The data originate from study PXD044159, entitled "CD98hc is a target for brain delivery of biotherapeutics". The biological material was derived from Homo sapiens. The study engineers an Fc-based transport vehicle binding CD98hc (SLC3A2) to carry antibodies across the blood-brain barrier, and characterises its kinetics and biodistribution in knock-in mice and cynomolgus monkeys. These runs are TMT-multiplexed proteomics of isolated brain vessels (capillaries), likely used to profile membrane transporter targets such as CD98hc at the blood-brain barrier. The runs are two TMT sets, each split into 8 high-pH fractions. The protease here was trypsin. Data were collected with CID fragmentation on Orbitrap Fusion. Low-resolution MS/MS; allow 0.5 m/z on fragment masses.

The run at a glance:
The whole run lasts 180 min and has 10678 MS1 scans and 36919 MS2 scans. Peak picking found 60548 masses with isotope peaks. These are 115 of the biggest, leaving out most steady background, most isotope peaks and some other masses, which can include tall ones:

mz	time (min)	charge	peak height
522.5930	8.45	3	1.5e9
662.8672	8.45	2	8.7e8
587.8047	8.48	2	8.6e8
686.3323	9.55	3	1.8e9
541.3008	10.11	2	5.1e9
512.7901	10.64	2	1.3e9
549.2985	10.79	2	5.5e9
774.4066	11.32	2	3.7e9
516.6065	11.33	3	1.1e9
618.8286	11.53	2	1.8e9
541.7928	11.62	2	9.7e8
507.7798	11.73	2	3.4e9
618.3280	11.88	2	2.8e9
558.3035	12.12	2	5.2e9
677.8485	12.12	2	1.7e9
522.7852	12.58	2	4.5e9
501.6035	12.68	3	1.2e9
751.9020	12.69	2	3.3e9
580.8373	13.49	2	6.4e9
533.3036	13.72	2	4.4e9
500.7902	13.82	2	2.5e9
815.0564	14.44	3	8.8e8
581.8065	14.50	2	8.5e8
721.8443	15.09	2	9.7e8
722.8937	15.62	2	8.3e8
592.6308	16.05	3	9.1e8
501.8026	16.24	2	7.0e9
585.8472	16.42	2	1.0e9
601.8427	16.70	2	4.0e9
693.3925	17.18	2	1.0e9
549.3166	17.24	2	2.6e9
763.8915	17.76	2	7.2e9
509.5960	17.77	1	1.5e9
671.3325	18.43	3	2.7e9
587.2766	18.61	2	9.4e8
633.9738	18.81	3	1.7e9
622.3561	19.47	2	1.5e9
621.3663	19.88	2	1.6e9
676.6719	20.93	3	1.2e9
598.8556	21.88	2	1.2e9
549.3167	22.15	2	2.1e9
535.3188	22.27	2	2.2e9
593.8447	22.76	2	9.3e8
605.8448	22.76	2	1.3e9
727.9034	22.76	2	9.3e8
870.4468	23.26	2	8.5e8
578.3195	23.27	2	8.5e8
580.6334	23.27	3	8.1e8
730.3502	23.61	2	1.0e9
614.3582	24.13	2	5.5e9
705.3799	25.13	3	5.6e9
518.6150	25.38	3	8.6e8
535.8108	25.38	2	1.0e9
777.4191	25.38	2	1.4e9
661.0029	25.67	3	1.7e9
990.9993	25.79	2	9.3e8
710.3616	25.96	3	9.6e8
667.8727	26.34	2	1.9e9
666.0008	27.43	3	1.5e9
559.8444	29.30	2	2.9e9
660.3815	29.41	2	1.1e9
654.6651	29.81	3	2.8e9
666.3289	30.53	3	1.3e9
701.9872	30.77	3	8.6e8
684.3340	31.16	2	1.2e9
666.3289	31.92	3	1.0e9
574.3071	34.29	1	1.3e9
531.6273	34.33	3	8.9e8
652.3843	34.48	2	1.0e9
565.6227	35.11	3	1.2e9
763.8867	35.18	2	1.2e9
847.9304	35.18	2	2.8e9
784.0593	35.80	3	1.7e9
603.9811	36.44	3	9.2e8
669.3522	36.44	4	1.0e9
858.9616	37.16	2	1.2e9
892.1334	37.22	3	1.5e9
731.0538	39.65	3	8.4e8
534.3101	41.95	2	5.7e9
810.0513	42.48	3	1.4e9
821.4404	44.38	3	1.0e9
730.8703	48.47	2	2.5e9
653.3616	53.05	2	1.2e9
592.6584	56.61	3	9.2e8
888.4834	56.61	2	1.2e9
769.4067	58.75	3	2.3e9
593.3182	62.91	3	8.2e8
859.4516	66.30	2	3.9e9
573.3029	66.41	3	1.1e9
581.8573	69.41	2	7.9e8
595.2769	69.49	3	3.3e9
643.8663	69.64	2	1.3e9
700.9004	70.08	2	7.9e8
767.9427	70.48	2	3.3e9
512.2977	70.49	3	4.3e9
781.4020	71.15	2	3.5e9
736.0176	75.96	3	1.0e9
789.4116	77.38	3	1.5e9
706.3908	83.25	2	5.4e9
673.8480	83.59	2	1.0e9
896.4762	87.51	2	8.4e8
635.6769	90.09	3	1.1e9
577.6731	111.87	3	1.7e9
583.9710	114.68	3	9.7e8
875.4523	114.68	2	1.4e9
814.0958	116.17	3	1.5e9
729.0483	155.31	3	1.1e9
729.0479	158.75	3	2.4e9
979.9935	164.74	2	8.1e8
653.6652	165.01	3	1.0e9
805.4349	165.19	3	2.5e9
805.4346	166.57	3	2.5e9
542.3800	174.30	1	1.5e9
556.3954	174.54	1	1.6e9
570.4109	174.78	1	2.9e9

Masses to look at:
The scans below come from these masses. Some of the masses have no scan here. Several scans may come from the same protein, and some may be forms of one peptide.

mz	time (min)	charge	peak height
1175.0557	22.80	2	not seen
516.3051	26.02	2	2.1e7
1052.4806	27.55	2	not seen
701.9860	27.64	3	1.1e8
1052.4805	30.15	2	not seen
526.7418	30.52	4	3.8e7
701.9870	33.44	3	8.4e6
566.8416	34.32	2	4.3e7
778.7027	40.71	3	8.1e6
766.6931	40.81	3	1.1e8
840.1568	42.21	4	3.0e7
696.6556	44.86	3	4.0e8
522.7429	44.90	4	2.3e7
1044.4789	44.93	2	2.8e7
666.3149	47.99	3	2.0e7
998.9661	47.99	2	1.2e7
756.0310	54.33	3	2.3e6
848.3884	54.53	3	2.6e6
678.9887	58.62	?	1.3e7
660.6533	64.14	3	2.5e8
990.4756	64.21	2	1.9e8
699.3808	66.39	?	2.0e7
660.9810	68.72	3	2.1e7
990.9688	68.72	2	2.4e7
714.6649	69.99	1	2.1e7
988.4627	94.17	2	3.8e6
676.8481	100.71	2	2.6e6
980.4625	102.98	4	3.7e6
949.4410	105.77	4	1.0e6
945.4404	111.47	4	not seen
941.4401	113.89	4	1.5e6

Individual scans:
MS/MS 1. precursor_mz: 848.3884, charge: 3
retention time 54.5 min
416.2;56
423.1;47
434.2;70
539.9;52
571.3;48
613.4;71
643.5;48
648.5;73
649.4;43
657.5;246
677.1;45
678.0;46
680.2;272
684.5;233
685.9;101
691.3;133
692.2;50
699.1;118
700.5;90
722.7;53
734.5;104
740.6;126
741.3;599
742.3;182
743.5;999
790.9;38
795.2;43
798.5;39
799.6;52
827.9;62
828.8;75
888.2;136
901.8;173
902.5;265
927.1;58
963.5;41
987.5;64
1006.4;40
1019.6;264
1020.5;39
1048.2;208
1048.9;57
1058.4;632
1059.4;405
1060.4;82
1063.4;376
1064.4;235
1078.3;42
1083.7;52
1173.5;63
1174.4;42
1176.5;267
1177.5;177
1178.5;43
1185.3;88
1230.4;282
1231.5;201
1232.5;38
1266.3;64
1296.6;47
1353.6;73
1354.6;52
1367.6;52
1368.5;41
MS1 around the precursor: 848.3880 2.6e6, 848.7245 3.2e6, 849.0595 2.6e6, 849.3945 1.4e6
Assignment: (+229.16)-GFP(+15.99)GSP(+15.99)GSDIHGDP(+15.99)GFP(+15.99)GPP(+15.99)GER - 65%; or (+229.16)-GFP(+15.99)GSP(+15.99)GSDIHGDP(+15.99)GFP(+15.99)GP(+15.99)PGER - 5%
The site of the modification is ambiguous.
Source protein: Collagen alpha-2(IV) chain (COL4A2, P08572), if the peptide is right
Peak identities (best match): b13++ at 743.5; y10+ at 1058.4; y7+ at 741.3; y10+ iso1 at 1059.4; b9+ at 1063.4; y12+ at 1230.4; b10+ at 1176.5; b11++ at 657.5; b9+ iso1 at 1064.4; y13++ at 684.5; y12+ iso1 at 1231.5; y7+ iso1 at 742.3; b10+ iso1 at 1177.5; b16++ at 901.8; y8+ at 888.2; b5+ at 691.3; y14++ at 740.6; b13-H2O++ at 734.5; b12++ at 685.9; b22++ at 1185.3; b2+ at 434.2; y11+ at 1173.5; b2-H2O+ at 416.2; y13+ at 1367.6; b5+ iso1 at 692.2; y5+ at 571.3; y11+ iso1 at 1174.4; y13+ iso1 at 1368.5; y15++ at 798.5

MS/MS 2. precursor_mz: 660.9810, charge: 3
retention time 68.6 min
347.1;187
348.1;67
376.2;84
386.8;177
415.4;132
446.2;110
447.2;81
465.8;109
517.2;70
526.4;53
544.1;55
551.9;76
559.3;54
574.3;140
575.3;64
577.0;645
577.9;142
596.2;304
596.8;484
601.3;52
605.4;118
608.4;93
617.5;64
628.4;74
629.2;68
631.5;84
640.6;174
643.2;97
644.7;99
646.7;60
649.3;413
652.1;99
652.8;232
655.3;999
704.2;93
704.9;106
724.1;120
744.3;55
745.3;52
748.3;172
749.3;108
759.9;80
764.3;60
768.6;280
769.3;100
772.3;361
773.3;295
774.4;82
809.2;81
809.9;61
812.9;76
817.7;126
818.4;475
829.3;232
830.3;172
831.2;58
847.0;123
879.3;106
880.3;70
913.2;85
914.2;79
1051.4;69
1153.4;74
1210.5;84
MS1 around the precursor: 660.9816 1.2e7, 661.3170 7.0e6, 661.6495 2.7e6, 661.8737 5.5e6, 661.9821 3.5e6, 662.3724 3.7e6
Assignment: (+229.16)-GEQGFMGN(+0.98)TGPTGAVGDR - 90%
Source protein: Collagen alpha-2(IV) chain (COL4A2, P08572)
Peak identities: parent-H2O+++ at 655.3; b9++ at 577.0; y8+ at 772.3; b10-H2O++ at 596.2; b14++ at 768.6; y9+ at 829.3; y3+ at 347.1; y8++ at 386.8; b5+ at 748.3; y6+ at 574.3; y9++ at 415.4; b15++ at 817.7; b10++ at 605.4; y4+ at 446.2; y10++ at 465.8; b5+ iso1 at 749.3; b6+ at 879.3; b11-H2O++ at 644.7; b12++ at 704.2; y13-H2O++ at 608.4; y12++ at 551.9; y5+ at 517.2; b6+ iso1 at 880.3; b8+ at 1051.4; y6+ iso1 at 575.3; b4+ at 601.3

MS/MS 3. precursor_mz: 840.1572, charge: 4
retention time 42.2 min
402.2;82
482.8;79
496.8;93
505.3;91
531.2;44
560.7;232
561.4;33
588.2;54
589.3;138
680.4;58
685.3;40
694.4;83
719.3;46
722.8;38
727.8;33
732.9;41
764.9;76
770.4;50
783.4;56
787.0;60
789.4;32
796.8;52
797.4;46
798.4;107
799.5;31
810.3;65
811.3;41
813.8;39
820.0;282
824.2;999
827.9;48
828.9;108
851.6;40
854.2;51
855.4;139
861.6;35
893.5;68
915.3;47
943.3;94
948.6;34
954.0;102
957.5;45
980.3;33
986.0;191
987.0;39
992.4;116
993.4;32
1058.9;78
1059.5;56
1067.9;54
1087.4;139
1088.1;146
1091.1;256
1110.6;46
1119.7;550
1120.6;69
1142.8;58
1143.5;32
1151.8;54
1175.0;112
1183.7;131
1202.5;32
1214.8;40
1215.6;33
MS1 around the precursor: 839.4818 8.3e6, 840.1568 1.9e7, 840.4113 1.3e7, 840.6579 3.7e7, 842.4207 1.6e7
Assignment: (+229.16)-GDEGPIGHQGPIGQEGAP(+15.99)GRP(+15.99)GSP(+15.99)GLP(+15.99)GM(+15.99)P(+15.99)GR - 65%
Source protein: Collagen alpha-2(IV) chain (COL4A2, P08572), if the peptide is right
Peak identities: y23++ at 1119.7; y17-H2O++ at 820.0; y22++ at 1091.1; b9++ at 560.7; y20++ at 986.0; b7+ at 855.4; b10++ at 589.3; y24++ at 1183.7; b8+ at 992.4; y24-NH3++ or y24-H2O++ at 1175.0; y17++ at 828.9; b6+ at 798.4; y29+++ at 943.3; b8++ at 496.8; b12++ at 694.4; b2+ at 402.2; b4+ at 588.2; y19++ at 957.5; b5+ at 685.3; b8+ iso1 at 993.4; y12+ at 1202.5; b6+ iso1 at 799.5

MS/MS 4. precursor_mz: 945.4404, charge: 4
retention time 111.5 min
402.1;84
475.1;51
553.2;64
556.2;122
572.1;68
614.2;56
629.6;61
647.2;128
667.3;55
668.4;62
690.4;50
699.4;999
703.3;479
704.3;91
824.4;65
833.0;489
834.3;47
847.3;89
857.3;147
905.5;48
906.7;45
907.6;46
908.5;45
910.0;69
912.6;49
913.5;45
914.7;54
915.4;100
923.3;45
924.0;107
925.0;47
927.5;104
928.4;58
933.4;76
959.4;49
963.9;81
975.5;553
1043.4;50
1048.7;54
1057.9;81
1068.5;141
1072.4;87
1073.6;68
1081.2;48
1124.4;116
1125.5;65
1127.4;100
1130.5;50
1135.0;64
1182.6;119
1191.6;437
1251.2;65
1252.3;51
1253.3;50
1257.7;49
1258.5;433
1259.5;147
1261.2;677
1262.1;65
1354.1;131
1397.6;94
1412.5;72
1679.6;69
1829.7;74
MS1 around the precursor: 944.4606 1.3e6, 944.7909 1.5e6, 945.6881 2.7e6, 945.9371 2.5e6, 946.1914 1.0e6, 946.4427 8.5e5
Assignment: unidentified

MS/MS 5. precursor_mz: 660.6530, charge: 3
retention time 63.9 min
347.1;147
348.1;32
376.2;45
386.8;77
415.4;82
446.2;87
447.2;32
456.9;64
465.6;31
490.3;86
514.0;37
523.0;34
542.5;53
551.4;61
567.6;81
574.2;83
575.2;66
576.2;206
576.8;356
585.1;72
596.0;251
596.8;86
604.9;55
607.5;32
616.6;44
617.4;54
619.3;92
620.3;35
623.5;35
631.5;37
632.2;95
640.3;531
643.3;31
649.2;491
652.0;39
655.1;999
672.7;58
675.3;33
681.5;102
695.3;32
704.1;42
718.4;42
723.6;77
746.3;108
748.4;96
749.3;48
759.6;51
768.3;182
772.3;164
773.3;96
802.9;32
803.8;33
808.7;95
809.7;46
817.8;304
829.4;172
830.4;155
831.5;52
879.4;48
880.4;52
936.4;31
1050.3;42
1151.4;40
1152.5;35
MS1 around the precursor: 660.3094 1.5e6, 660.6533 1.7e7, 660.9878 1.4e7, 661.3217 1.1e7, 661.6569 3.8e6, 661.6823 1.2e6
Against scan 2, the neutral mass is about 0.98 Da lighter. The peaks in common include scan 2's b14++, b15++, y3+, y4+, y6+, y8+, y9+ and y9++.
Assignment: (+229.16)-GEQGFMGNTGPTGAVGDR - 99%
Source protein: Collagen alpha-2(IV) chain (COL4A2, P08572)
Peak identities: b15++ at 817.8; b10-H2O++ at 596.0; b9++ at 576.2; b14++ at 768.3; y9+ at 829.4; y8+ at 772.3; y3+ at 347.1; y14-H2O++ at 681.5; y8+ iso1 at 773.3; b5+ at 748.4; y4+ at 446.2; y6+ at 574.2; y9++ at 415.4; y12++ at 551.4; b10++ at 604.9; b6+ at 879.4; b5+ iso1 at 749.3; b9+ at 1151.4; b9+ iso1 at 1152.5; y7+ at 675.3; y4+ iso1 at 447.2; b7+ at 936.4

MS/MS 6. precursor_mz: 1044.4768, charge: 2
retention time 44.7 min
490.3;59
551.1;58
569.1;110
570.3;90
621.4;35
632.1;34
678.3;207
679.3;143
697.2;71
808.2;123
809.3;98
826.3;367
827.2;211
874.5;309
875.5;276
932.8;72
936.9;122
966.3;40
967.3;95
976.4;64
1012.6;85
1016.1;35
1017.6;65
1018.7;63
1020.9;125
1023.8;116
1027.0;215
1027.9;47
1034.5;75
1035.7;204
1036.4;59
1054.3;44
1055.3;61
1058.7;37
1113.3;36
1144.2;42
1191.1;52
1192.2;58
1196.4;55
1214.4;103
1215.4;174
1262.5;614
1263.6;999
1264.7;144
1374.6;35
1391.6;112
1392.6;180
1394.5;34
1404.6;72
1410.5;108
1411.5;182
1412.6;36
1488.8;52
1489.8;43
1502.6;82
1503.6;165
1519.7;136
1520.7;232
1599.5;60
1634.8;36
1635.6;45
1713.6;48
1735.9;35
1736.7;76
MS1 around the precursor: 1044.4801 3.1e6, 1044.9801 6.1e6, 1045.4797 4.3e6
Assignment: HSQTDQEPMC(+57.02)PVGMNK(+229.16) - 99%
Source protein: Collagen alpha-2(IV) chain (COL4A2, P08572)
Peak identities: y9+ at 1262.5; b7+ at 826.3; y6+ at 874.5; b7+ iso1 at 827.2; y4+ at 678.3; parent-H2O++ at 1035.7; b12-H2O+ at 1392.6; y11+ at 1519.7; b7-H2O+ at 808.2; y10+ at 1391.6; b5+ at 569.1; b12+ at 1410.5; b10+ at 1214.4; y11-NH3+ at 1502.6; y7+ at 1034.5; b6+ at 697.2; y7-NH3+ at 1017.6; y2+ at 490.3; b9-H2O+ at 1036.4; b5-H2O+ at 551.1; b10-H2O+ at 1196.4; y12+ iso1 at 1635.6; b9+ at 1054.3; y12+ at 1634.8; y3+ at 621.4; y10-NH3+ at 1374.6; y13+ at 1735.9

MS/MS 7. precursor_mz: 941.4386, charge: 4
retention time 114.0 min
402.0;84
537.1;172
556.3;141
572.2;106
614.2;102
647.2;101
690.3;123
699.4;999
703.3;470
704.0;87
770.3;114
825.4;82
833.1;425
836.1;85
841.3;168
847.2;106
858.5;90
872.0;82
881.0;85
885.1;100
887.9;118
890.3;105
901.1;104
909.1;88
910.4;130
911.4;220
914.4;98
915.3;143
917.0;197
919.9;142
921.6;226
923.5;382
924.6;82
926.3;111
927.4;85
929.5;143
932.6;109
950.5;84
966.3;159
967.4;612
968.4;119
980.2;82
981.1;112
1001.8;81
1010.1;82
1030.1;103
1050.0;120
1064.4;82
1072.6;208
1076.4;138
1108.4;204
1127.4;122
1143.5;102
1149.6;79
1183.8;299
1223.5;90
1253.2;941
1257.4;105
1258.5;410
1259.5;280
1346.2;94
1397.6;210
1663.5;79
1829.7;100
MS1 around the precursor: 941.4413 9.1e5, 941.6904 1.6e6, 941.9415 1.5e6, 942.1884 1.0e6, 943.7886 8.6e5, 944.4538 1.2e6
Assignment: (+229.16)-GDPGFP(+15.99)GAQGEP(+15.99)GSQGEPGDPGLP(+15.99)GPP(+15.99)GLSIGDGDQR - 35%
Source protein: Collagen alpha-2(IV) chain (COL4A2, P08572), if the peptide is right
Peak identities: y14++ at 699.4; y26++ at 1253.2; y20++ at 967.4; b5+ at 703.3; y17++ at 833.1; b11+ at 1258.5; b23++ at 1183.8; b11+ iso1 at 1259.5; y14+ at 1397.6; b9+ at 1072.6; b4+ at 556.3; b22++ at 1127.4; b20++ at 1050.0; b8-H2O+ at 926.3; y8+ at 847.2; y5-H2O+ at 572.2; y18++ at 890.3; y12++ at 614.2; y6+ at 647.2; b17+ at 1829.7; y28++ at 1346.2; b8-H2O+ iso1 at 927.4; b2+ at 402.0

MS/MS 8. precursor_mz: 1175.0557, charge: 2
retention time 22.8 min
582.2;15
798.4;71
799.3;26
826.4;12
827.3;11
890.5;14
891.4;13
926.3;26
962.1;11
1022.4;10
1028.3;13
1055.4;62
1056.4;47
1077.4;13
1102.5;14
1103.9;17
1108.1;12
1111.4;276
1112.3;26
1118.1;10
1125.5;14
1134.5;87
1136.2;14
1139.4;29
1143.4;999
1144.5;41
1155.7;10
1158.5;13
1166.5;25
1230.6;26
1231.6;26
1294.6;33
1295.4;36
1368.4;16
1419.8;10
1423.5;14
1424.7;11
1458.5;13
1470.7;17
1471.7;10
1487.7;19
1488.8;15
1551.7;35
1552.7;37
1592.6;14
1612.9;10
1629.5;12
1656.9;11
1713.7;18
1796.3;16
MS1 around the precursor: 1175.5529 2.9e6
Assignment: (+229.16)-HSQTDQEPM(+15.99)C(+57.02)PVGM(+15.99)NK(+229.16) - 90%
Source protein: Collagen alpha-2(IV) chain (COL4A2, P08572)
Peak identities: b8-H2O+ at 1134.5; b5+ at 798.4; b7+ at 1055.4; b7+ iso1 at 1056.4; y11+ iso1 at 1552.7; y11+ at 1551.7; y9+ at 1294.6; b6+ at 926.3; b5+ iso1 at 799.3

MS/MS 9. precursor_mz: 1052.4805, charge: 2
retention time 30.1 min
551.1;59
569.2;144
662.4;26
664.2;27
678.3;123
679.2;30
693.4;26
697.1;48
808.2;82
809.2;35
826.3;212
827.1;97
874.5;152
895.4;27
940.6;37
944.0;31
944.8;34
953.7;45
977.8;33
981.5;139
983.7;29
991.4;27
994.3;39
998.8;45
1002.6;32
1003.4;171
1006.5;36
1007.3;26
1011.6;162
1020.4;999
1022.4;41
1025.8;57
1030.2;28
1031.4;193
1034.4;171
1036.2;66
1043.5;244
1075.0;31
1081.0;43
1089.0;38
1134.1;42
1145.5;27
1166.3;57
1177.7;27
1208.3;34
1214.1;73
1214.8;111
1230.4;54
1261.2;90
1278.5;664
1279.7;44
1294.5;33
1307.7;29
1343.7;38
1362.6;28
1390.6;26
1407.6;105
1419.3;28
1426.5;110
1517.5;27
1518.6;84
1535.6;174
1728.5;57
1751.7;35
Against scan 6, the neutral mass is about 16.01 Da heavier. Recurring here: that scan's b5+, b6+, b7+, y4+, y6+ and y7+. Shifted by that mass: that scan's b10+ to 1230.4, b12+ to 1426.5, y9+ to 1278.5, y10+ to 1407.6, y11+ to 1535.6.
Assignment: HSQTDQEPM(+15.99)C(+57.02)PVGMNK(+229.16) - 55%; or HSQTDQEP(+15.99)MC(+57.02)PVGMNK(+229.16) - 40%
The site of the modification is ambiguous.
Source protein: Collagen alpha-2(IV) chain (COL4A2, P08572)
Peak identities (best match): y9+ at 1278.5; parent-H2O++ at 1043.5; b7+ at 826.3; y11+ at 1535.6; y7+ at 1034.4; y6+ at 874.5; b5+ at 569.2; y4+ at 678.3; b12+ at 1426.5; y10+ at 1407.6; b7+ iso1 at 827.1; y11-NH3+ at 1518.6; b7-H2O+ at 808.2; b5-H2O+ at 551.1; b15+ at 1728.5; b10+ at 1230.4; b6+ at 697.1; y9+ iso1 at 1279.7; y13+ at 1751.7; a8+ at 895.4; y10-NH3+ at 1390.6

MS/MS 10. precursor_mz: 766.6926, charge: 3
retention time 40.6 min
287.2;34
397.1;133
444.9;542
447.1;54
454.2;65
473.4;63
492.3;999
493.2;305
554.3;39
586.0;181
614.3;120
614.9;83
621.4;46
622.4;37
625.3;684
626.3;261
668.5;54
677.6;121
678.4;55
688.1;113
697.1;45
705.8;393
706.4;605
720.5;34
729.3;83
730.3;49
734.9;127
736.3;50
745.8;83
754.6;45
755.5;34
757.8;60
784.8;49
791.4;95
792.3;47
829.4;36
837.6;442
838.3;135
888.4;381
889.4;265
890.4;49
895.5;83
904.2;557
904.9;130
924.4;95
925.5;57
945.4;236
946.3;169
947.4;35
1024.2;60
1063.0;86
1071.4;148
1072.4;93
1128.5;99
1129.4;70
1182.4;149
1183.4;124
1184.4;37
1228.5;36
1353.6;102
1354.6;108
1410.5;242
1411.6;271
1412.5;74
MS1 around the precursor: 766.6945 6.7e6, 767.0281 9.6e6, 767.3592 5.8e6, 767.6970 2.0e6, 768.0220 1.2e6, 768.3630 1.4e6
Assignment: (+229.16)-GPP(+15.99)GAP(+15.99)GEM(+15.99)GPQGPP(+15.99)GEP(+15.99)GFR - 70%
Source protein: Collagen alpha-2(IV) chain (COL4A2, P08572), if the peptide is right
Peak identities: y4+ at 492.3; b5+ at 625.3; b17++ at 904.2; y8++ at 444.9; y16++ at 837.6; b13++ at 705.8; y8+ at 888.4; y4+ iso1 at 493.2; y8+ iso1 at 889.4; b5+ iso1 at 626.3; b13+ at 1410.5; y9+ at 945.4; y11++ at 586.0; y9+ iso1 at 946.3; b9+ at 1071.4; b12++ at 677.6; y12++ at 614.3; y13++ at 688.1; b12+ iso1 at 1354.6; b12+ at 1353.6; b10+ at 1128.5; b8+ at 924.4; y7+ at 791.4; b9+ iso1 at 1072.4; b14-H2O++ or b14-NH3++ at 745.8; b10+ iso1 at 1129.4; y9++ at 473.4; b8+ iso1 at 925.5; b12-H2O++ at 668.5; y7+ iso1 at 792.3; y5+ at 621.4; b14++ at 754.6; b4+ at 554.3; b1+ at 287.2

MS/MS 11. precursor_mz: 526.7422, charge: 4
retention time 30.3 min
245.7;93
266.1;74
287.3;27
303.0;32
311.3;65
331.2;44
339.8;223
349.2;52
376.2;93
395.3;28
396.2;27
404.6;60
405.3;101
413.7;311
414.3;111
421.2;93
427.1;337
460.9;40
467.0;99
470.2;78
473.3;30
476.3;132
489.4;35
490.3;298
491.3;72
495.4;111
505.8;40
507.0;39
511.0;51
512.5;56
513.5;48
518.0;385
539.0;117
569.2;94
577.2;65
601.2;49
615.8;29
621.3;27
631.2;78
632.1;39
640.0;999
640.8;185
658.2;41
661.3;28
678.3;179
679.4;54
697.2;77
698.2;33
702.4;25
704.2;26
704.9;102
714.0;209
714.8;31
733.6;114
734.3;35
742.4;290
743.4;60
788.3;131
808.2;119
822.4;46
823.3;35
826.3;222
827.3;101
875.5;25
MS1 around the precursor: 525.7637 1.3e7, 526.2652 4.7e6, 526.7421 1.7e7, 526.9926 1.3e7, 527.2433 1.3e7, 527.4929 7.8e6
Relative to scan 6, the neutral mass is about 16.00 Da heavier. The peaks in common include that scan's b5+, b6+, b7+, y2+, y3+ and y4+.
Assignment: HSQTDQEP(+15.99)MC(+57.02)PVGMNK(+229.16) - 60%; or HSQTDQEPM(+15.99)C(+57.02)PVGMNK(+229.16) - 40%
The site of the modification is ambiguous.
Source protein: Collagen alpha-2(IV) chain (COL4A2, P08572)
Peak identities (best match): y9++ at 640.0; y7++ at 518.0; b7++ at 413.7; y2+ at 490.3; b13++ at 742.4; y4++ at 339.8; b7+ at 826.3; b12++ at 714.0; y4+ at 678.3; b7-H2O+ or b14++ at 808.2; b7+ iso1 at 827.3; b5+ at 569.2; y2++ at 245.7; y1+ at 376.2; b8++ at 470.2; b6+ at 697.2; y2+ iso1 at 491.3; y4+ iso1 at 679.4; b6+ iso1 at 698.2; b10++ at 615.8; y3+ at 621.3

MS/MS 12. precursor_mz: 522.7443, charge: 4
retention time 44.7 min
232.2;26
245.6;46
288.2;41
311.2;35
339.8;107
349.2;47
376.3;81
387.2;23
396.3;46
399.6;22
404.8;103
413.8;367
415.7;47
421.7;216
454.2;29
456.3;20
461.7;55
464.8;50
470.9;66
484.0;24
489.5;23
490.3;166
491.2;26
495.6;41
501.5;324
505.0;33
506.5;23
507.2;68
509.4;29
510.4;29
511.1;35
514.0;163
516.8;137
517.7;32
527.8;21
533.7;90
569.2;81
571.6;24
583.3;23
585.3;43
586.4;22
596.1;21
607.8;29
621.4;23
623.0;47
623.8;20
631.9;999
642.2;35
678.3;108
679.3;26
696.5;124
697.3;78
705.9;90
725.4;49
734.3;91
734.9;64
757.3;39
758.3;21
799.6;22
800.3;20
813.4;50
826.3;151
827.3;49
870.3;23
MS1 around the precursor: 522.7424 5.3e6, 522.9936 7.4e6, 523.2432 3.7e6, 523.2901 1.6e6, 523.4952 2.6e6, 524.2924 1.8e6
The same neutral mass as scan 6, at another charge and at about the same time. The peaks in common include that scan's b5+, b7+, y2+, y3+ and y4+.
Assignment: HSQTDQEPMC(+57.02)PVGMNK(+229.16) - 99%
Source protein: Collagen alpha-2(IV) chain (COL4A2, P08572)
Peak identities: y9++ at 631.9; b7++ at 413.8; y2+ at 490.3; b7+ at 826.3; y10++ at 696.5; y4+ at 678.3; y4++ at 339.8; b13++ at 734.3; b12++ at 705.9; y1+ at 376.3; b5+ at 569.2; b7+ iso1 at 827.3; b4+ at 454.2; y2+ iso1 at 491.2; y8++ at 583.3; y3+ at 621.4

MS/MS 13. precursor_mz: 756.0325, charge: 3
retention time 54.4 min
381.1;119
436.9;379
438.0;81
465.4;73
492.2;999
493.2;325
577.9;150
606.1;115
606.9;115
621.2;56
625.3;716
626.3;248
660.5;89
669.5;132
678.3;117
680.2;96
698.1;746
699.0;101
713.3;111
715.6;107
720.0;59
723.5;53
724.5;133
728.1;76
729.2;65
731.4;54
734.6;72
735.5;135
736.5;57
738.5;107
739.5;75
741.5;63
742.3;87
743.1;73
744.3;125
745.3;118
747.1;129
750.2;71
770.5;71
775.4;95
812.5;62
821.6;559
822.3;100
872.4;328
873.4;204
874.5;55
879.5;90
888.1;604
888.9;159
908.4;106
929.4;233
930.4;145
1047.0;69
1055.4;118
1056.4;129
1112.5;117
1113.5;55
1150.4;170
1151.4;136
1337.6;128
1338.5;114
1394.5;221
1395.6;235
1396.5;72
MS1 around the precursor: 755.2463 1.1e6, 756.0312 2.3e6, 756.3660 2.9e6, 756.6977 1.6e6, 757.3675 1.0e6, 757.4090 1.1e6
Assignment: (+229.16)-GPP(+15.99)GAP(+15.99)GEMGPQGPPGEP(+15.99)GFR - 40%; or (+229.16)-GPP(+15.99)GAPGEM(+15.99)GPQGPPGEP(+15.99)GFR - 30%
The site of the modification is ambiguous.
Source protein: Collagen alpha-2(IV) chain (COL4A2, P08572), if the peptide is right
Peak identities (best match): y4+ at 492.2; b13++ at 698.1; b5+ at 625.3; b17++ at 888.1; y16++ at 821.6; y8++ at 436.9; y8+ at 872.4; y4+ iso1 at 493.2; b5+ iso1 at 626.3; b13+ iso1 at 1395.6; y9+ at 929.4; b13+ at 1394.5; y8+ iso1 at 873.4; y11++ at 577.9; y9+ iso1 at 930.4; b12++ at 669.5; b12+ at 1337.6; b9+ at 1055.4; y6+ at 678.3; b10+ at 1112.5; y12++ at 606.1; b12+ iso1 at 1338.5; b6+ at 738.5; y7+ at 775.4; b12-H2O++ at 660.5; y9++ at 465.4; parent-H2O+++ at 750.2; b20++ at 1047.0; y16-H2O++ at 812.5; y5+ at 621.2; b10+ iso1 at 1113.5

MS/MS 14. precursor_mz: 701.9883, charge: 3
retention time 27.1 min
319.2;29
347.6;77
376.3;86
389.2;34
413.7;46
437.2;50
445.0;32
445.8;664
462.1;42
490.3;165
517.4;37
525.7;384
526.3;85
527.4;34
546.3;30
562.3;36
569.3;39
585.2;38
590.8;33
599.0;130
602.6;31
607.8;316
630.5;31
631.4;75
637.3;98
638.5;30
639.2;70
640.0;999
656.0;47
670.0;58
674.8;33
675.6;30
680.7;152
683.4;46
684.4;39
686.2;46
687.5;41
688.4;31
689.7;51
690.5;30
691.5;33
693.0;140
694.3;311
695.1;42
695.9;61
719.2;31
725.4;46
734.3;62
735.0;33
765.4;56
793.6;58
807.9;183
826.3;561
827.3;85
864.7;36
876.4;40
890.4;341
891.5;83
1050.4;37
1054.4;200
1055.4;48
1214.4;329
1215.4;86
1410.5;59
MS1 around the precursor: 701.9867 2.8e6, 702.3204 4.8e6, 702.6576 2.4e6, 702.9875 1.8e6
Against scan 12, the neutral mass is about 15.99 Da heavier. The peaks in common include that scan's b5+, b7+, b7++, b13++, y1+ and y2+. Shifted by that mass, divided by the ion's charge: that scan's y3+ to 637.3, y4+ to 694.3, y9++ to 640.0.
Assignment: HSQTDQEPMC(+57.02)PVGM(+15.99)NK(+229.16) - 99%
Source protein: Collagen alpha-2(IV) chain (COL4A2, P08572)
Peak identities: y9++ at 640.0; y6++ at 445.8; b7+ at 826.3; y7++ at 525.7; y6+ at 890.4; b10+ at 1214.4; b10++ at 607.8; y4+ at 694.3; b9+ at 1054.4; b14++ at 807.9; y2+ at 490.3; b10-H2O++ at 599.0; y3+ at 637.3; y1+ at 376.3; b10+ iso1 at 1215.4; b7+ iso1 at 827.3; y6+ iso1 at 891.5; b13++ at 734.3; b12+ at 1410.5; b9+ iso1 at 1055.4; b7++ at 413.7; y4+ iso1 at 695.1; b8++ at 462.1; y13++ at 876.4; b5+ at 569.3; b15++ at 864.7; y3+ iso1 at 638.5; y3++ at 319.2

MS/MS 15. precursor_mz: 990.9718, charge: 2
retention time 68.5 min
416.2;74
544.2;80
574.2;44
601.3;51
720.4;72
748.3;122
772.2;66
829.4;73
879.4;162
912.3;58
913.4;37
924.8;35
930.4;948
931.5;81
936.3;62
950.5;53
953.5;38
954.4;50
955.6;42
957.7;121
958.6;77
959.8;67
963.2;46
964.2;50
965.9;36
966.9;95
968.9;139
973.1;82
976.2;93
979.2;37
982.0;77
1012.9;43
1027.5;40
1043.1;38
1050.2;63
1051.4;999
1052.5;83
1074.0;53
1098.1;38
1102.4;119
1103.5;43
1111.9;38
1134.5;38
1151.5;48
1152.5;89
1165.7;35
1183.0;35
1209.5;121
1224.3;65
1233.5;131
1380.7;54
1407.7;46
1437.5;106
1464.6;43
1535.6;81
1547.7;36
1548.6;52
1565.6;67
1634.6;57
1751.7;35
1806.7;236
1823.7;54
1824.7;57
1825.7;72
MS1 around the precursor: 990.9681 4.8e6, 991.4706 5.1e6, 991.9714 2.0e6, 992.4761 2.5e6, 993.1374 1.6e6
The same neutral mass as scan 2, in a different charge state and at about the same time. Shared peaks include that scan's b4+, b5+, b6+, b8+, y6+, y8+ and y9+.
Assignment: (+229.16)-GEQGFMGN(+0.98)TGPTGAVGDR - 99%
Source protein: Collagen alpha-2(IV) chain (COL4A2, P08572)
Peak identities: b8+ at 1051.4; y10+ at 930.4; b17+ at 1806.7; b6+ at 879.4; y13+ at 1233.5; b5+ at 748.3; b10+ at 1209.5; y12+ at 1102.4; y15+ at 1437.5; b9+ at 1152.5; b8+ iso1 at 1052.5; b14+ at 1535.6; y10+ iso1 at 931.5; b3+ at 544.2; parent-H2O++ at 982.0; b2+ at 416.2; y9+ at 829.4; a5+ at 720.4; y16+ at 1565.6; y8+ at 772.2; b7+ at 936.3; y10-H2O+ at 912.3; b15+ at 1634.6; y14+ at 1380.7; y16-NH3+ at 1548.6; b4+ at 601.3; b12+ at 1407.7; y6+ at 574.2; b13+ at 1464.6; y12+ iso1 at 1103.5; y11-H2O+ at 1027.5; b9-H2O+ at 1134.5; y16-H2O+ at 1547.7

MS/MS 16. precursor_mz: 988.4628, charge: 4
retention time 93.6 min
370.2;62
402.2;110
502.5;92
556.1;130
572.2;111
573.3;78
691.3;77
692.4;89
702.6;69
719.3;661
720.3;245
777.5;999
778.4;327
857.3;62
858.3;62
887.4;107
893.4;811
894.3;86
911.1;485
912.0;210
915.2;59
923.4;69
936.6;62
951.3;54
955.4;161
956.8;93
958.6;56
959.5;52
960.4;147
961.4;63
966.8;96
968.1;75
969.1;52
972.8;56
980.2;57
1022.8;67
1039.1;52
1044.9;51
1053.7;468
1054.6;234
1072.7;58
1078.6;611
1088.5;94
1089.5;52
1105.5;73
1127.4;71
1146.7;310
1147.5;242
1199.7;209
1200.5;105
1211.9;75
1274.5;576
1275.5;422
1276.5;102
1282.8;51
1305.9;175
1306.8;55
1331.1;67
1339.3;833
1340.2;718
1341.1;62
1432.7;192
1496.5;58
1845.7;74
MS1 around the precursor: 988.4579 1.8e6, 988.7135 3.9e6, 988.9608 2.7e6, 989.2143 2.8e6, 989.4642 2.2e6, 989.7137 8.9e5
Assignment: (+229.16)-GDP(+15.99)GFP(+15.99)GAQGEP(+15.99)GSQGEP(+15.99)GDPGLP(+15.99)GPP(+15.99)GLSIGDGDQRR - 30%
Source protein: Collagen alpha-2(IV) chain (COL4A2, P08572), if the peptide is right
Peak identities: y15++ at 777.5; y27++ at 1339.3; y27+++ at 893.4; b5+ at 719.3; y33+++ at 1078.6; b11+ at 1274.5; y18++ at 911.1; y21++ at 1053.7; b11+ iso1 at 1275.5; y23++ at 1146.7; b5+ iso1 at 720.3; b23++ at 1199.7; y29+++ at 955.4; b8+ at 960.4; b4+ at 572.2; b2+ or y7++ at 402.2; y27-H2O+++ or y27-NH3+++ at 887.4; b9+ at 1088.5; y9++ at 502.5; y13++ at 692.4; a5+ at 691.3; b17+ at 1845.7; b21-H2O++ at 1105.5; b17++ at 923.4; b8+ iso1 at 961.4; b9+ iso1 at 1089.5; y26++ at 1282.8

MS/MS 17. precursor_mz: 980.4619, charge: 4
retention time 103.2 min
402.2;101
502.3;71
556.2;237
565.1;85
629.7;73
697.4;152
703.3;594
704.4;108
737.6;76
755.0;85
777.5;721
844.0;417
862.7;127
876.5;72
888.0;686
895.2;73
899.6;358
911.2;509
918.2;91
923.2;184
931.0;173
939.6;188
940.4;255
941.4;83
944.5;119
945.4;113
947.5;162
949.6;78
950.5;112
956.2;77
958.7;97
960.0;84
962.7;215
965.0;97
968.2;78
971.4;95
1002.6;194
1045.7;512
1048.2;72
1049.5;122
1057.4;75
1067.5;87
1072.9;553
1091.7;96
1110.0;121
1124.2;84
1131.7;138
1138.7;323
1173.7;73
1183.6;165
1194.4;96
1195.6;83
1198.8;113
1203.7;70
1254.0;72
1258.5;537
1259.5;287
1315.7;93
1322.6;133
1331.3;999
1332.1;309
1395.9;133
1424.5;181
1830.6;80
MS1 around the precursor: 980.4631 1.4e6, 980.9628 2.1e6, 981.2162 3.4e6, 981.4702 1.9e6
Assignment: (+229.16)-GDPGFP(+15.99)GAQGEP(+15.99)GSQGEPGDPGLP(+15.99)GPP(+15.99)GLSIGDGDQRR - 35%
Source protein: Collagen alpha-2(IV) chain (COL4A2, P08572), if the peptide is right
Peak identities: y27++ at 1331.3; y15++ at 777.5; y27+++ at 888.0; b5+ at 703.3; y33+++ at 1072.9; b11+ at 1258.5; y21++ at 1045.7; y18++ at 911.2; y23++ at 1138.7; b11+ iso1 at 1259.5; b4+ at 556.2; y29++ at 1424.5; y28+++ at 931.0; b23++ at 1183.6; y21+++ at 697.4; y28++ at 1395.9; y17++ at 862.7; y22++ at 1110.0; b8+ at 944.5; b5+ iso1 at 704.4; b2+ at 402.2; y19++ at 968.2; y11+ at 1173.7; b11++ at 629.7; y9++ at 502.3

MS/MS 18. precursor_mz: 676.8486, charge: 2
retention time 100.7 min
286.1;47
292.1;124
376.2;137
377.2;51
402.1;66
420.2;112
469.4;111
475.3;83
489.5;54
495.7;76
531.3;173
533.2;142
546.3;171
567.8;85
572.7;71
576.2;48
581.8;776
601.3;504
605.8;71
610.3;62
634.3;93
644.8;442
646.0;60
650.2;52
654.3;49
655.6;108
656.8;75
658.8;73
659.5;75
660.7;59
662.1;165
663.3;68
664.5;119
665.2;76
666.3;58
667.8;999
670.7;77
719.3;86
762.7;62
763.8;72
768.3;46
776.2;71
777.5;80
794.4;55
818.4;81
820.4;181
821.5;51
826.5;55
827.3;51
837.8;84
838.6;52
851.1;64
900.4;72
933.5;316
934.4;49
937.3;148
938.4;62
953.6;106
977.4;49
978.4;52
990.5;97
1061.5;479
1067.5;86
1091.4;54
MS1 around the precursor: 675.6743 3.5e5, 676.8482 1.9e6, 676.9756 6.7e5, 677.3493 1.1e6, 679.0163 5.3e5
Assignment: (+229.16)-AGLYGEIGATGD - 99%
Source protein: Collagen alpha-2(IV) chain (COL4A2, P08572)
Peak identities: parent-H2O++ at 667.8; b9+ at 1061.5; b7+ at 933.5; b6+ at 820.4; y6+ at 533.2; y3+ at 292.1; y5+ at 420.2; b8+ at 990.5; b4+ at 634.3; y8+ at 719.3; y5-H2O+ at 402.1; b6+ iso1 at 821.5; b7+ iso1 at 934.4; y10-H2O+ at 977.4

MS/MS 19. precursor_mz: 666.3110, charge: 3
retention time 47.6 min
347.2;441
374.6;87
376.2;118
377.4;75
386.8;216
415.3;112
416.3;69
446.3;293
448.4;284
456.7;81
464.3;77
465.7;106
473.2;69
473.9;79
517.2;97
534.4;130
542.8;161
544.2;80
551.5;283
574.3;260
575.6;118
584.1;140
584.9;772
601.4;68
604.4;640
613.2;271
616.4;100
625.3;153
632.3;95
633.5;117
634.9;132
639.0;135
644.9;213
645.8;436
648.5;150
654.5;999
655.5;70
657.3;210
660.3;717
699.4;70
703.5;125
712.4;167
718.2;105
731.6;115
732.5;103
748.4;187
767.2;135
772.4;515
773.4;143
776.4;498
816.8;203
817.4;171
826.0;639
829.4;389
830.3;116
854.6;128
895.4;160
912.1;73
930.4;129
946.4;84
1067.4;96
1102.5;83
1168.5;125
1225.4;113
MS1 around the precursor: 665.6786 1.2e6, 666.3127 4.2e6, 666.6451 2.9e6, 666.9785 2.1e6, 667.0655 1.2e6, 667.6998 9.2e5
Compared with scan 15, this peptide measures about 15.98 Da heavier. The peaks in common include that scan's b3+, b4+, b5+, y6+, y8+, y9+, y10+ and y12+. Shifted by that mass: scan 15's b6+ to 895.4, b8+ to 1067.4, b9+ to 1168.5.
Assignment: (+229.16)-GEQGFM(+15.99)GN(+0.98)TGPTGAVGDR - 95%
Source protein: Collagen alpha-2(IV) chain (COL4A2, P08572)
Peak identities: b9++ at 584.9; parent-H2O+++ at 660.3; b10-H2O++ at 604.4; b15++ at 826.0; y8+ at 772.4; b14++ at 776.4; y3+ at 347.2; y9+ at 829.4; y4+ at 446.3; b10++ at 613.2; y6+ at 574.3; y8++ at 386.8; y7-H2O+ at 657.3; b5+ at 748.4; b12++ at 712.4; b6+ at 895.4; y13++ at 625.3; y8+ iso1 at 773.4; y10+ at 930.4; b16++ at 854.6; b9+ at 1168.5; b12-H2O++ at 703.5; y9+ iso1 at 830.3; y9++ at 415.3; y10++ at 465.7; y5+ at 517.2; b8+ at 1067.4; y12+ at 1102.5; b3+ at 544.2; b17++ at 912.1; b2+ at 416.3; b4+ at 601.4

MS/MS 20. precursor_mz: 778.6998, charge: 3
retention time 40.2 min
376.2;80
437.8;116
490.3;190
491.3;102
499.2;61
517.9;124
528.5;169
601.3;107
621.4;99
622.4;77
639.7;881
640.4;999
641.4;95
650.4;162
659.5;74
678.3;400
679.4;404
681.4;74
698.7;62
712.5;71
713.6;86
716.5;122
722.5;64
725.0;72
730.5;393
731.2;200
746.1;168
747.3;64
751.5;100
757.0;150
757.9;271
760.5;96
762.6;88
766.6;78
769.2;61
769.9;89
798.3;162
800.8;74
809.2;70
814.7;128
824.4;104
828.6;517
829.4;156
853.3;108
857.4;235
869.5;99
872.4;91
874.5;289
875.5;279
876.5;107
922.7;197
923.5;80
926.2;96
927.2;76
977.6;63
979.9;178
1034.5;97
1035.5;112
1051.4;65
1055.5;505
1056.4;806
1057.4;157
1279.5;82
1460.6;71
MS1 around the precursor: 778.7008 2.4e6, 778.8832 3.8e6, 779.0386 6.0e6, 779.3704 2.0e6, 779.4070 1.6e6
Compared with scan 14, the neutral mass is about 230.13 Da heavier. Recurring here: scan 14's y1+, y2+ and y9++. Moved by the same mass, divided by the ion's charge: that scan's b7+ to 1056.4, b14++ to 922.7, b15++ to 979.9.
Assignment: (+229.16)-HSQTDQ(+0.98)EPM(+15.99)C(+57.02)PVGMNK(+229.16) - 55%; or (+229.16)-HSQTDQ(+0.98)EP(+15.99)MC(+57.02)PVGMNK(+229.16) - 15%; or (+229.16)-HSQ(+0.98)TDQEPM(+15.99)C(+57.02)PVGMNK(+229.16) - 10%; or (+229.16)-HSQTDQEPM(+15.99)C(+57.02)PVGMN(+0.98)K(+229.16) - 5%
The site of the modification is ambiguous.
Source protein: Collagen alpha-2(IV) chain (COL4A2, P08572)
Peak identities (best match): y9++ at 639.7; b7+ at 1056.4; b12++ at 828.6; y4+ at 678.3; b10++ at 730.5; y6+ at 874.5; b13++ or y6-NH3+ at 857.4; b14++ at 922.7; y2+ at 490.3; b15++ at 979.9; b5+ at 798.3; b7+ iso1 at 1057.4; y7++ at 517.9; y6++ at 437.8; y3+ at 621.4; y7+ at 1034.5; y1+ at 376.2; b10+ at 1460.6

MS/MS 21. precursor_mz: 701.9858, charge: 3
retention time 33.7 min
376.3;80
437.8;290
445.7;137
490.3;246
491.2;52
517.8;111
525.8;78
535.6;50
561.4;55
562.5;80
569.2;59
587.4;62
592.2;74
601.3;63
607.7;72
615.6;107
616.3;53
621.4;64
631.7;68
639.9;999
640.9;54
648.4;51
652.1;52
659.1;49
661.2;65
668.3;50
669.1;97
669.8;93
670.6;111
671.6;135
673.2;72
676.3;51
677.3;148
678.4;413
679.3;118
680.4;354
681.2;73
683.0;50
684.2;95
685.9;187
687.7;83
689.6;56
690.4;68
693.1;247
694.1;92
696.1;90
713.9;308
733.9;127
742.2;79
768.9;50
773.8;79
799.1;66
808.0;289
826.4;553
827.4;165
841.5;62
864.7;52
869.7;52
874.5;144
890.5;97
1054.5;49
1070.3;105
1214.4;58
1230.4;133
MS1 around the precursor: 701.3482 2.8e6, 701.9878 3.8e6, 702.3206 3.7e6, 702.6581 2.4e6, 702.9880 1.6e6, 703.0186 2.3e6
Same precursor as scan 14, but 7 min later. A modification may sit on another residue here, which would move the fragments between the two sites. The peaks in common include that scan's b5+, b7+, b14++, y1+, y2+ and y9++.
Assignment: HSQTDQEPM(+15.99)C(+57.02)PVGMNK(+229.16) - 60%; or HSQTDQEP(+15.99)MC(+57.02)PVGMNK(+229.16) - 35%
The site of the modification is ambiguous.
Source protein: Collagen alpha-2(IV) chain (COL4A2, P08572)
Peak identities (best match): y9++ at 639.9; b7+ at 826.4; y4+ at 678.4; b12++ at 713.9; y6++ at 437.8; b14++ at 808.0; y2+ at 490.3; b7+ iso1 at 827.4; y6+ at 874.5; b10+ at 1230.4; y7++ at 517.8; b10++ at 615.6; b9+ at 1070.3; y1+ at 376.3; b13++ at 742.2; y3+ at 621.4; b5+ at 569.2; y2+ iso1 at 491.2; b9++ at 535.6

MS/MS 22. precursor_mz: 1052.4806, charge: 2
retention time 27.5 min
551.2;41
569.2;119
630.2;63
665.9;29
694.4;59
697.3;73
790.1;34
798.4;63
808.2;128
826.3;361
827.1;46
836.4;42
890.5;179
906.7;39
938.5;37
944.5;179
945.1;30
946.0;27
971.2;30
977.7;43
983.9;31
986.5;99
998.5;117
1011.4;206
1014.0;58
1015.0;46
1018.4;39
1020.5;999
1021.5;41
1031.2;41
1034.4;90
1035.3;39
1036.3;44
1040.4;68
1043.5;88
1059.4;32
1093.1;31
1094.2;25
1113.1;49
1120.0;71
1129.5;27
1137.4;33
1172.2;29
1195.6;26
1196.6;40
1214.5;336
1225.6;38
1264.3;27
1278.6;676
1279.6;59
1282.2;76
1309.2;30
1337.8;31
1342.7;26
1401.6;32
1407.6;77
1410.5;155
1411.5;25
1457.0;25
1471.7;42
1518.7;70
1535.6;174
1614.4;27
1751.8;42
The same neutral mass as scan 14, in a different charge state and at about the same time. The peaks in common include that scan's b5+, b7+, b10+, b12+, y4+ and y6+.
Assignment: HSQTDQEPMC(+57.02)PVGM(+15.99)NK(+229.16) - 98%
Source protein: Collagen alpha-2(IV) chain (COL4A2, P08572)
Peak identities: y9+ at 1278.6; b7+ at 826.3; b10+ at 1214.5; y6+ at 890.5; y11+ at 1535.6; b12+ at 1410.5; b7-H2O+ at 808.2; b5+ at 569.2; parent-H2O++ at 1043.5; y10+ at 1407.6; b6+ at 697.3; y11-NH3+ at 1518.7; a7+ at 798.4; y9+ iso1 at 1279.6; y4+ at 694.4; b7+ iso1 at 827.1; b9-H2O+ at 1036.3; y13+ at 1751.8; b5-H2O+ at 551.2; y15++ at 983.9; b12+ iso1 at 1411.5

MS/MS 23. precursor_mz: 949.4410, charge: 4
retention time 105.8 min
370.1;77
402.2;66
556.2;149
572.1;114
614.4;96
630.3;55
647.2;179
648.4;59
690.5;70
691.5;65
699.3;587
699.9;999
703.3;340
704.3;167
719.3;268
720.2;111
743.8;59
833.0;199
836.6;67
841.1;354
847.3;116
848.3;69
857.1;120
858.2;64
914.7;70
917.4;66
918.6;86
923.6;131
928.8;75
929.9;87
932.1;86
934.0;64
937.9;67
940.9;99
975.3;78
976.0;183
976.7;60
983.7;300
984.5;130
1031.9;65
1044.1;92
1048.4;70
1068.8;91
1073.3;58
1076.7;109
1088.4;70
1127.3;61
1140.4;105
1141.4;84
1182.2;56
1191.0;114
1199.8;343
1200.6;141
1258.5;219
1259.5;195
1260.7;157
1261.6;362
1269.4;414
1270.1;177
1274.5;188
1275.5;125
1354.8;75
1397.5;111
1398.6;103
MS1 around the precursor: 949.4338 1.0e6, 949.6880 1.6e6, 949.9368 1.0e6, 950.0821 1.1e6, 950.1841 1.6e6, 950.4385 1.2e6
Assignment: (+229.16)-GDP(+15.99)GFP(+15.99)GAQGEPGSQGEP(+15.99)GDP(+15.99)GLP(+15.99)GPP(+15.99)GLSIGDGDQR - 10%; or (+229.16)-GDP(+15.99)GFP(+15.99)GAQGEP(+15.99)GSQGEP(+15.99)GDPGLP(+15.99)GPP(+15.99)GLSIGDGDQR - 10%; or (+229.16)-GDP(+15.99)GFP(+15.99)GAQGEP(+15.99)GSQGEPGDP(+15.99)GLP(+15.99)GPP(+15.99)GLSIGDGDQR - 10%; or (+229.16)-GDPGFP(+15.99)GAQGEP(+15.99)GSQGEP(+15.99)GDP(+15.99)GLP(+15.99)GPP(+15.99)GLSIGDGDQR - 5%
The site of the modification is ambiguous.
Source protein: Collagen alpha-2(IV) chain (COL4A2, P08572), if the peptide is right
Peak identities (best match): y14++ at 699.3; y26++ at 1261.6; y17++ at 841.1; b23++ at 1199.8; y20++ at 983.7; b5+ at 719.3; b11+ at 1274.5; y6+ at 647.2; b11+ iso1 at 1275.5; y8+ at 847.3; b4+ or y5-H2O+ at 572.1; b5+ iso1 at 720.2; y14+ at 1397.5; y22++ at 1076.7; y23++ at 1140.4; y14+ iso1 at 1398.6; y12++ at 614.4; b9+ at 1088.4; y8+ iso1 at 848.3; b2+ at 402.2; y6+ iso1 at 648.4; y6-NH3+ at 630.3

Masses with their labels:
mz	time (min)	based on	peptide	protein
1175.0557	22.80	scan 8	(+229.16)-HSQTDQEPM(+15.99)C(+57.02)PVGM(+15.99)NK(+229.16)	COL4A2
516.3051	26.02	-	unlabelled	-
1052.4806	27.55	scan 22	HSQTDQEPMC(+57.02)PVGM(+15.99)NK(+229.16)	COL4A2
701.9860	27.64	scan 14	HSQTDQEPMC(+57.02)PVGM(+15.99)NK(+229.16)	COL4A2
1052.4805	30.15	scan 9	HSQTDQEPM(+15.99)C(+57.02)PVGMNK(+229.16) (site uncertain)	COL4A2
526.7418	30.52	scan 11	HSQTDQEP(+15.99)MC(+57.02)PVGMNK(+229.16) (site uncertain)	COL4A2
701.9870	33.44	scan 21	HSQTDQEPM(+15.99)C(+57.02)PVGMNK(+229.16) (site uncertain)	COL4A2
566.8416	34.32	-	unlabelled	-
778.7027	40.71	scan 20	(+229.16)-HSQTDQ(+0.98)EPM(+15.99)C(+57.02)PVGMNK(+229.16) (site uncertain)	COL4A2
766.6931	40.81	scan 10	(+229.16)-GPP(+15.99)GAP(+15.99)GEM(+15.99)GPQGPP(+15.99)GEP(+15.99)GFR (uncertain)	COL4A2, if the peptide is right
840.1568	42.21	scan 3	(+229.16)-GDEGPIGHQGPIGQEGAP(+15.99)GRP(+15.99)GSP(+15.99)GLP(+15.99)GM(+15.99)P(+15.99)GR (uncertain)	COL4A2, if the peptide is right
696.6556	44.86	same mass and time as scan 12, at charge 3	HSQTDQEPMC(+57.02)PVGMNK(+229.16)	COL4A2
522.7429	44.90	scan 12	HSQTDQEPMC(+57.02)PVGMNK(+229.16)	COL4A2
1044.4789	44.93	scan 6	HSQTDQEPMC(+57.02)PVGMNK(+229.16)	COL4A2
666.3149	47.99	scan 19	(+229.16)-GEQGFM(+15.99)GN(+0.98)TGPTGAVGDR	COL4A2
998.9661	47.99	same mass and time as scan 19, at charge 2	(+229.16)-GEQGFM(+15.99)GN(+0.98)TGPTGAVGDR	COL4A2
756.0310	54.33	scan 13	(+229.16)-GPP(+15.99)GAP(+15.99)GEMGPQGPPGEP(+15.99)GFR (only a guess)	COL4A2, if the peptide is right
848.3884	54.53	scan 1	(+229.16)-GFP(+15.99)GSP(+15.99)GSDIHGDP(+15.99)GFP(+15.99)GPP(+15.99)GER (uncertain)	COL4A2, if the peptide is right
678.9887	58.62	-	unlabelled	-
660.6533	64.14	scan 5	(+229.16)-GEQGFMGNTGPTGAVGDR	COL4A2
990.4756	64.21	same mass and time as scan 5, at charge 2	(+229.16)-GEQGFMGNTGPTGAVGDR	COL4A2
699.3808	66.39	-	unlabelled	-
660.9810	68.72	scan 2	(+229.16)-GEQGFMGN(+0.98)TGPTGAVGDR	COL4A2
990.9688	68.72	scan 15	(+229.16)-GEQGFMGN(+0.98)TGPTGAVGDR	COL4A2
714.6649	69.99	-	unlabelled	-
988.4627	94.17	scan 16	(+229.16)-GDP(+15.99)GFP(+15.99)GAQGEP(+15.99)GSQGEP(+15.99)GDPGLP(+15.99)GPP(+15.99)GLSIGDGDQRR (only a guess)	COL4A2, if the peptide is right
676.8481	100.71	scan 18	(+229.16)-AGLYGEIGATGD	COL4A2
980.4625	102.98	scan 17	(+229.16)-GDPGFP(+15.99)GAQGEP(+15.99)GSQGEPGDPGLP(+15.99)GPP(+15.99)GLSIGDGDQRR (only a guess)	COL4A2, if the peptide is right
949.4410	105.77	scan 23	(+229.16)-GDP(+15.99)GFP(+15.99)GAQGEPGSQGEP(+15.99)GDP(+15.99)GLP(+15.99)GPP(+15.99)GLSIGDGDQR (only a guess)	COL4A2, if the peptide is right
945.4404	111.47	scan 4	unlabelled	-
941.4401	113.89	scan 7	(+229.16)-GDPGFP(+15.99)GAQGEP(+15.99)GSQGEPGDPGLP(+15.99)GPP(+15.99)GLSIGDGDQR (only a guess)	COL4A2, if the peptide is right

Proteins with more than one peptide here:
- Scans 2, 5, 6, 8, 9, 11, 12, 14, 15, 18, 19, 20, 21 and 22: 3 peptides of Collagen alpha-2(IV) chain (COL4A2, P08572). These scans cover residues 1078-1089, 1350-1367 and 1495-1510 of its 1712 residues. Scans 1, 3, 7, 10, 13, 16, 17 and 23 may belong here too.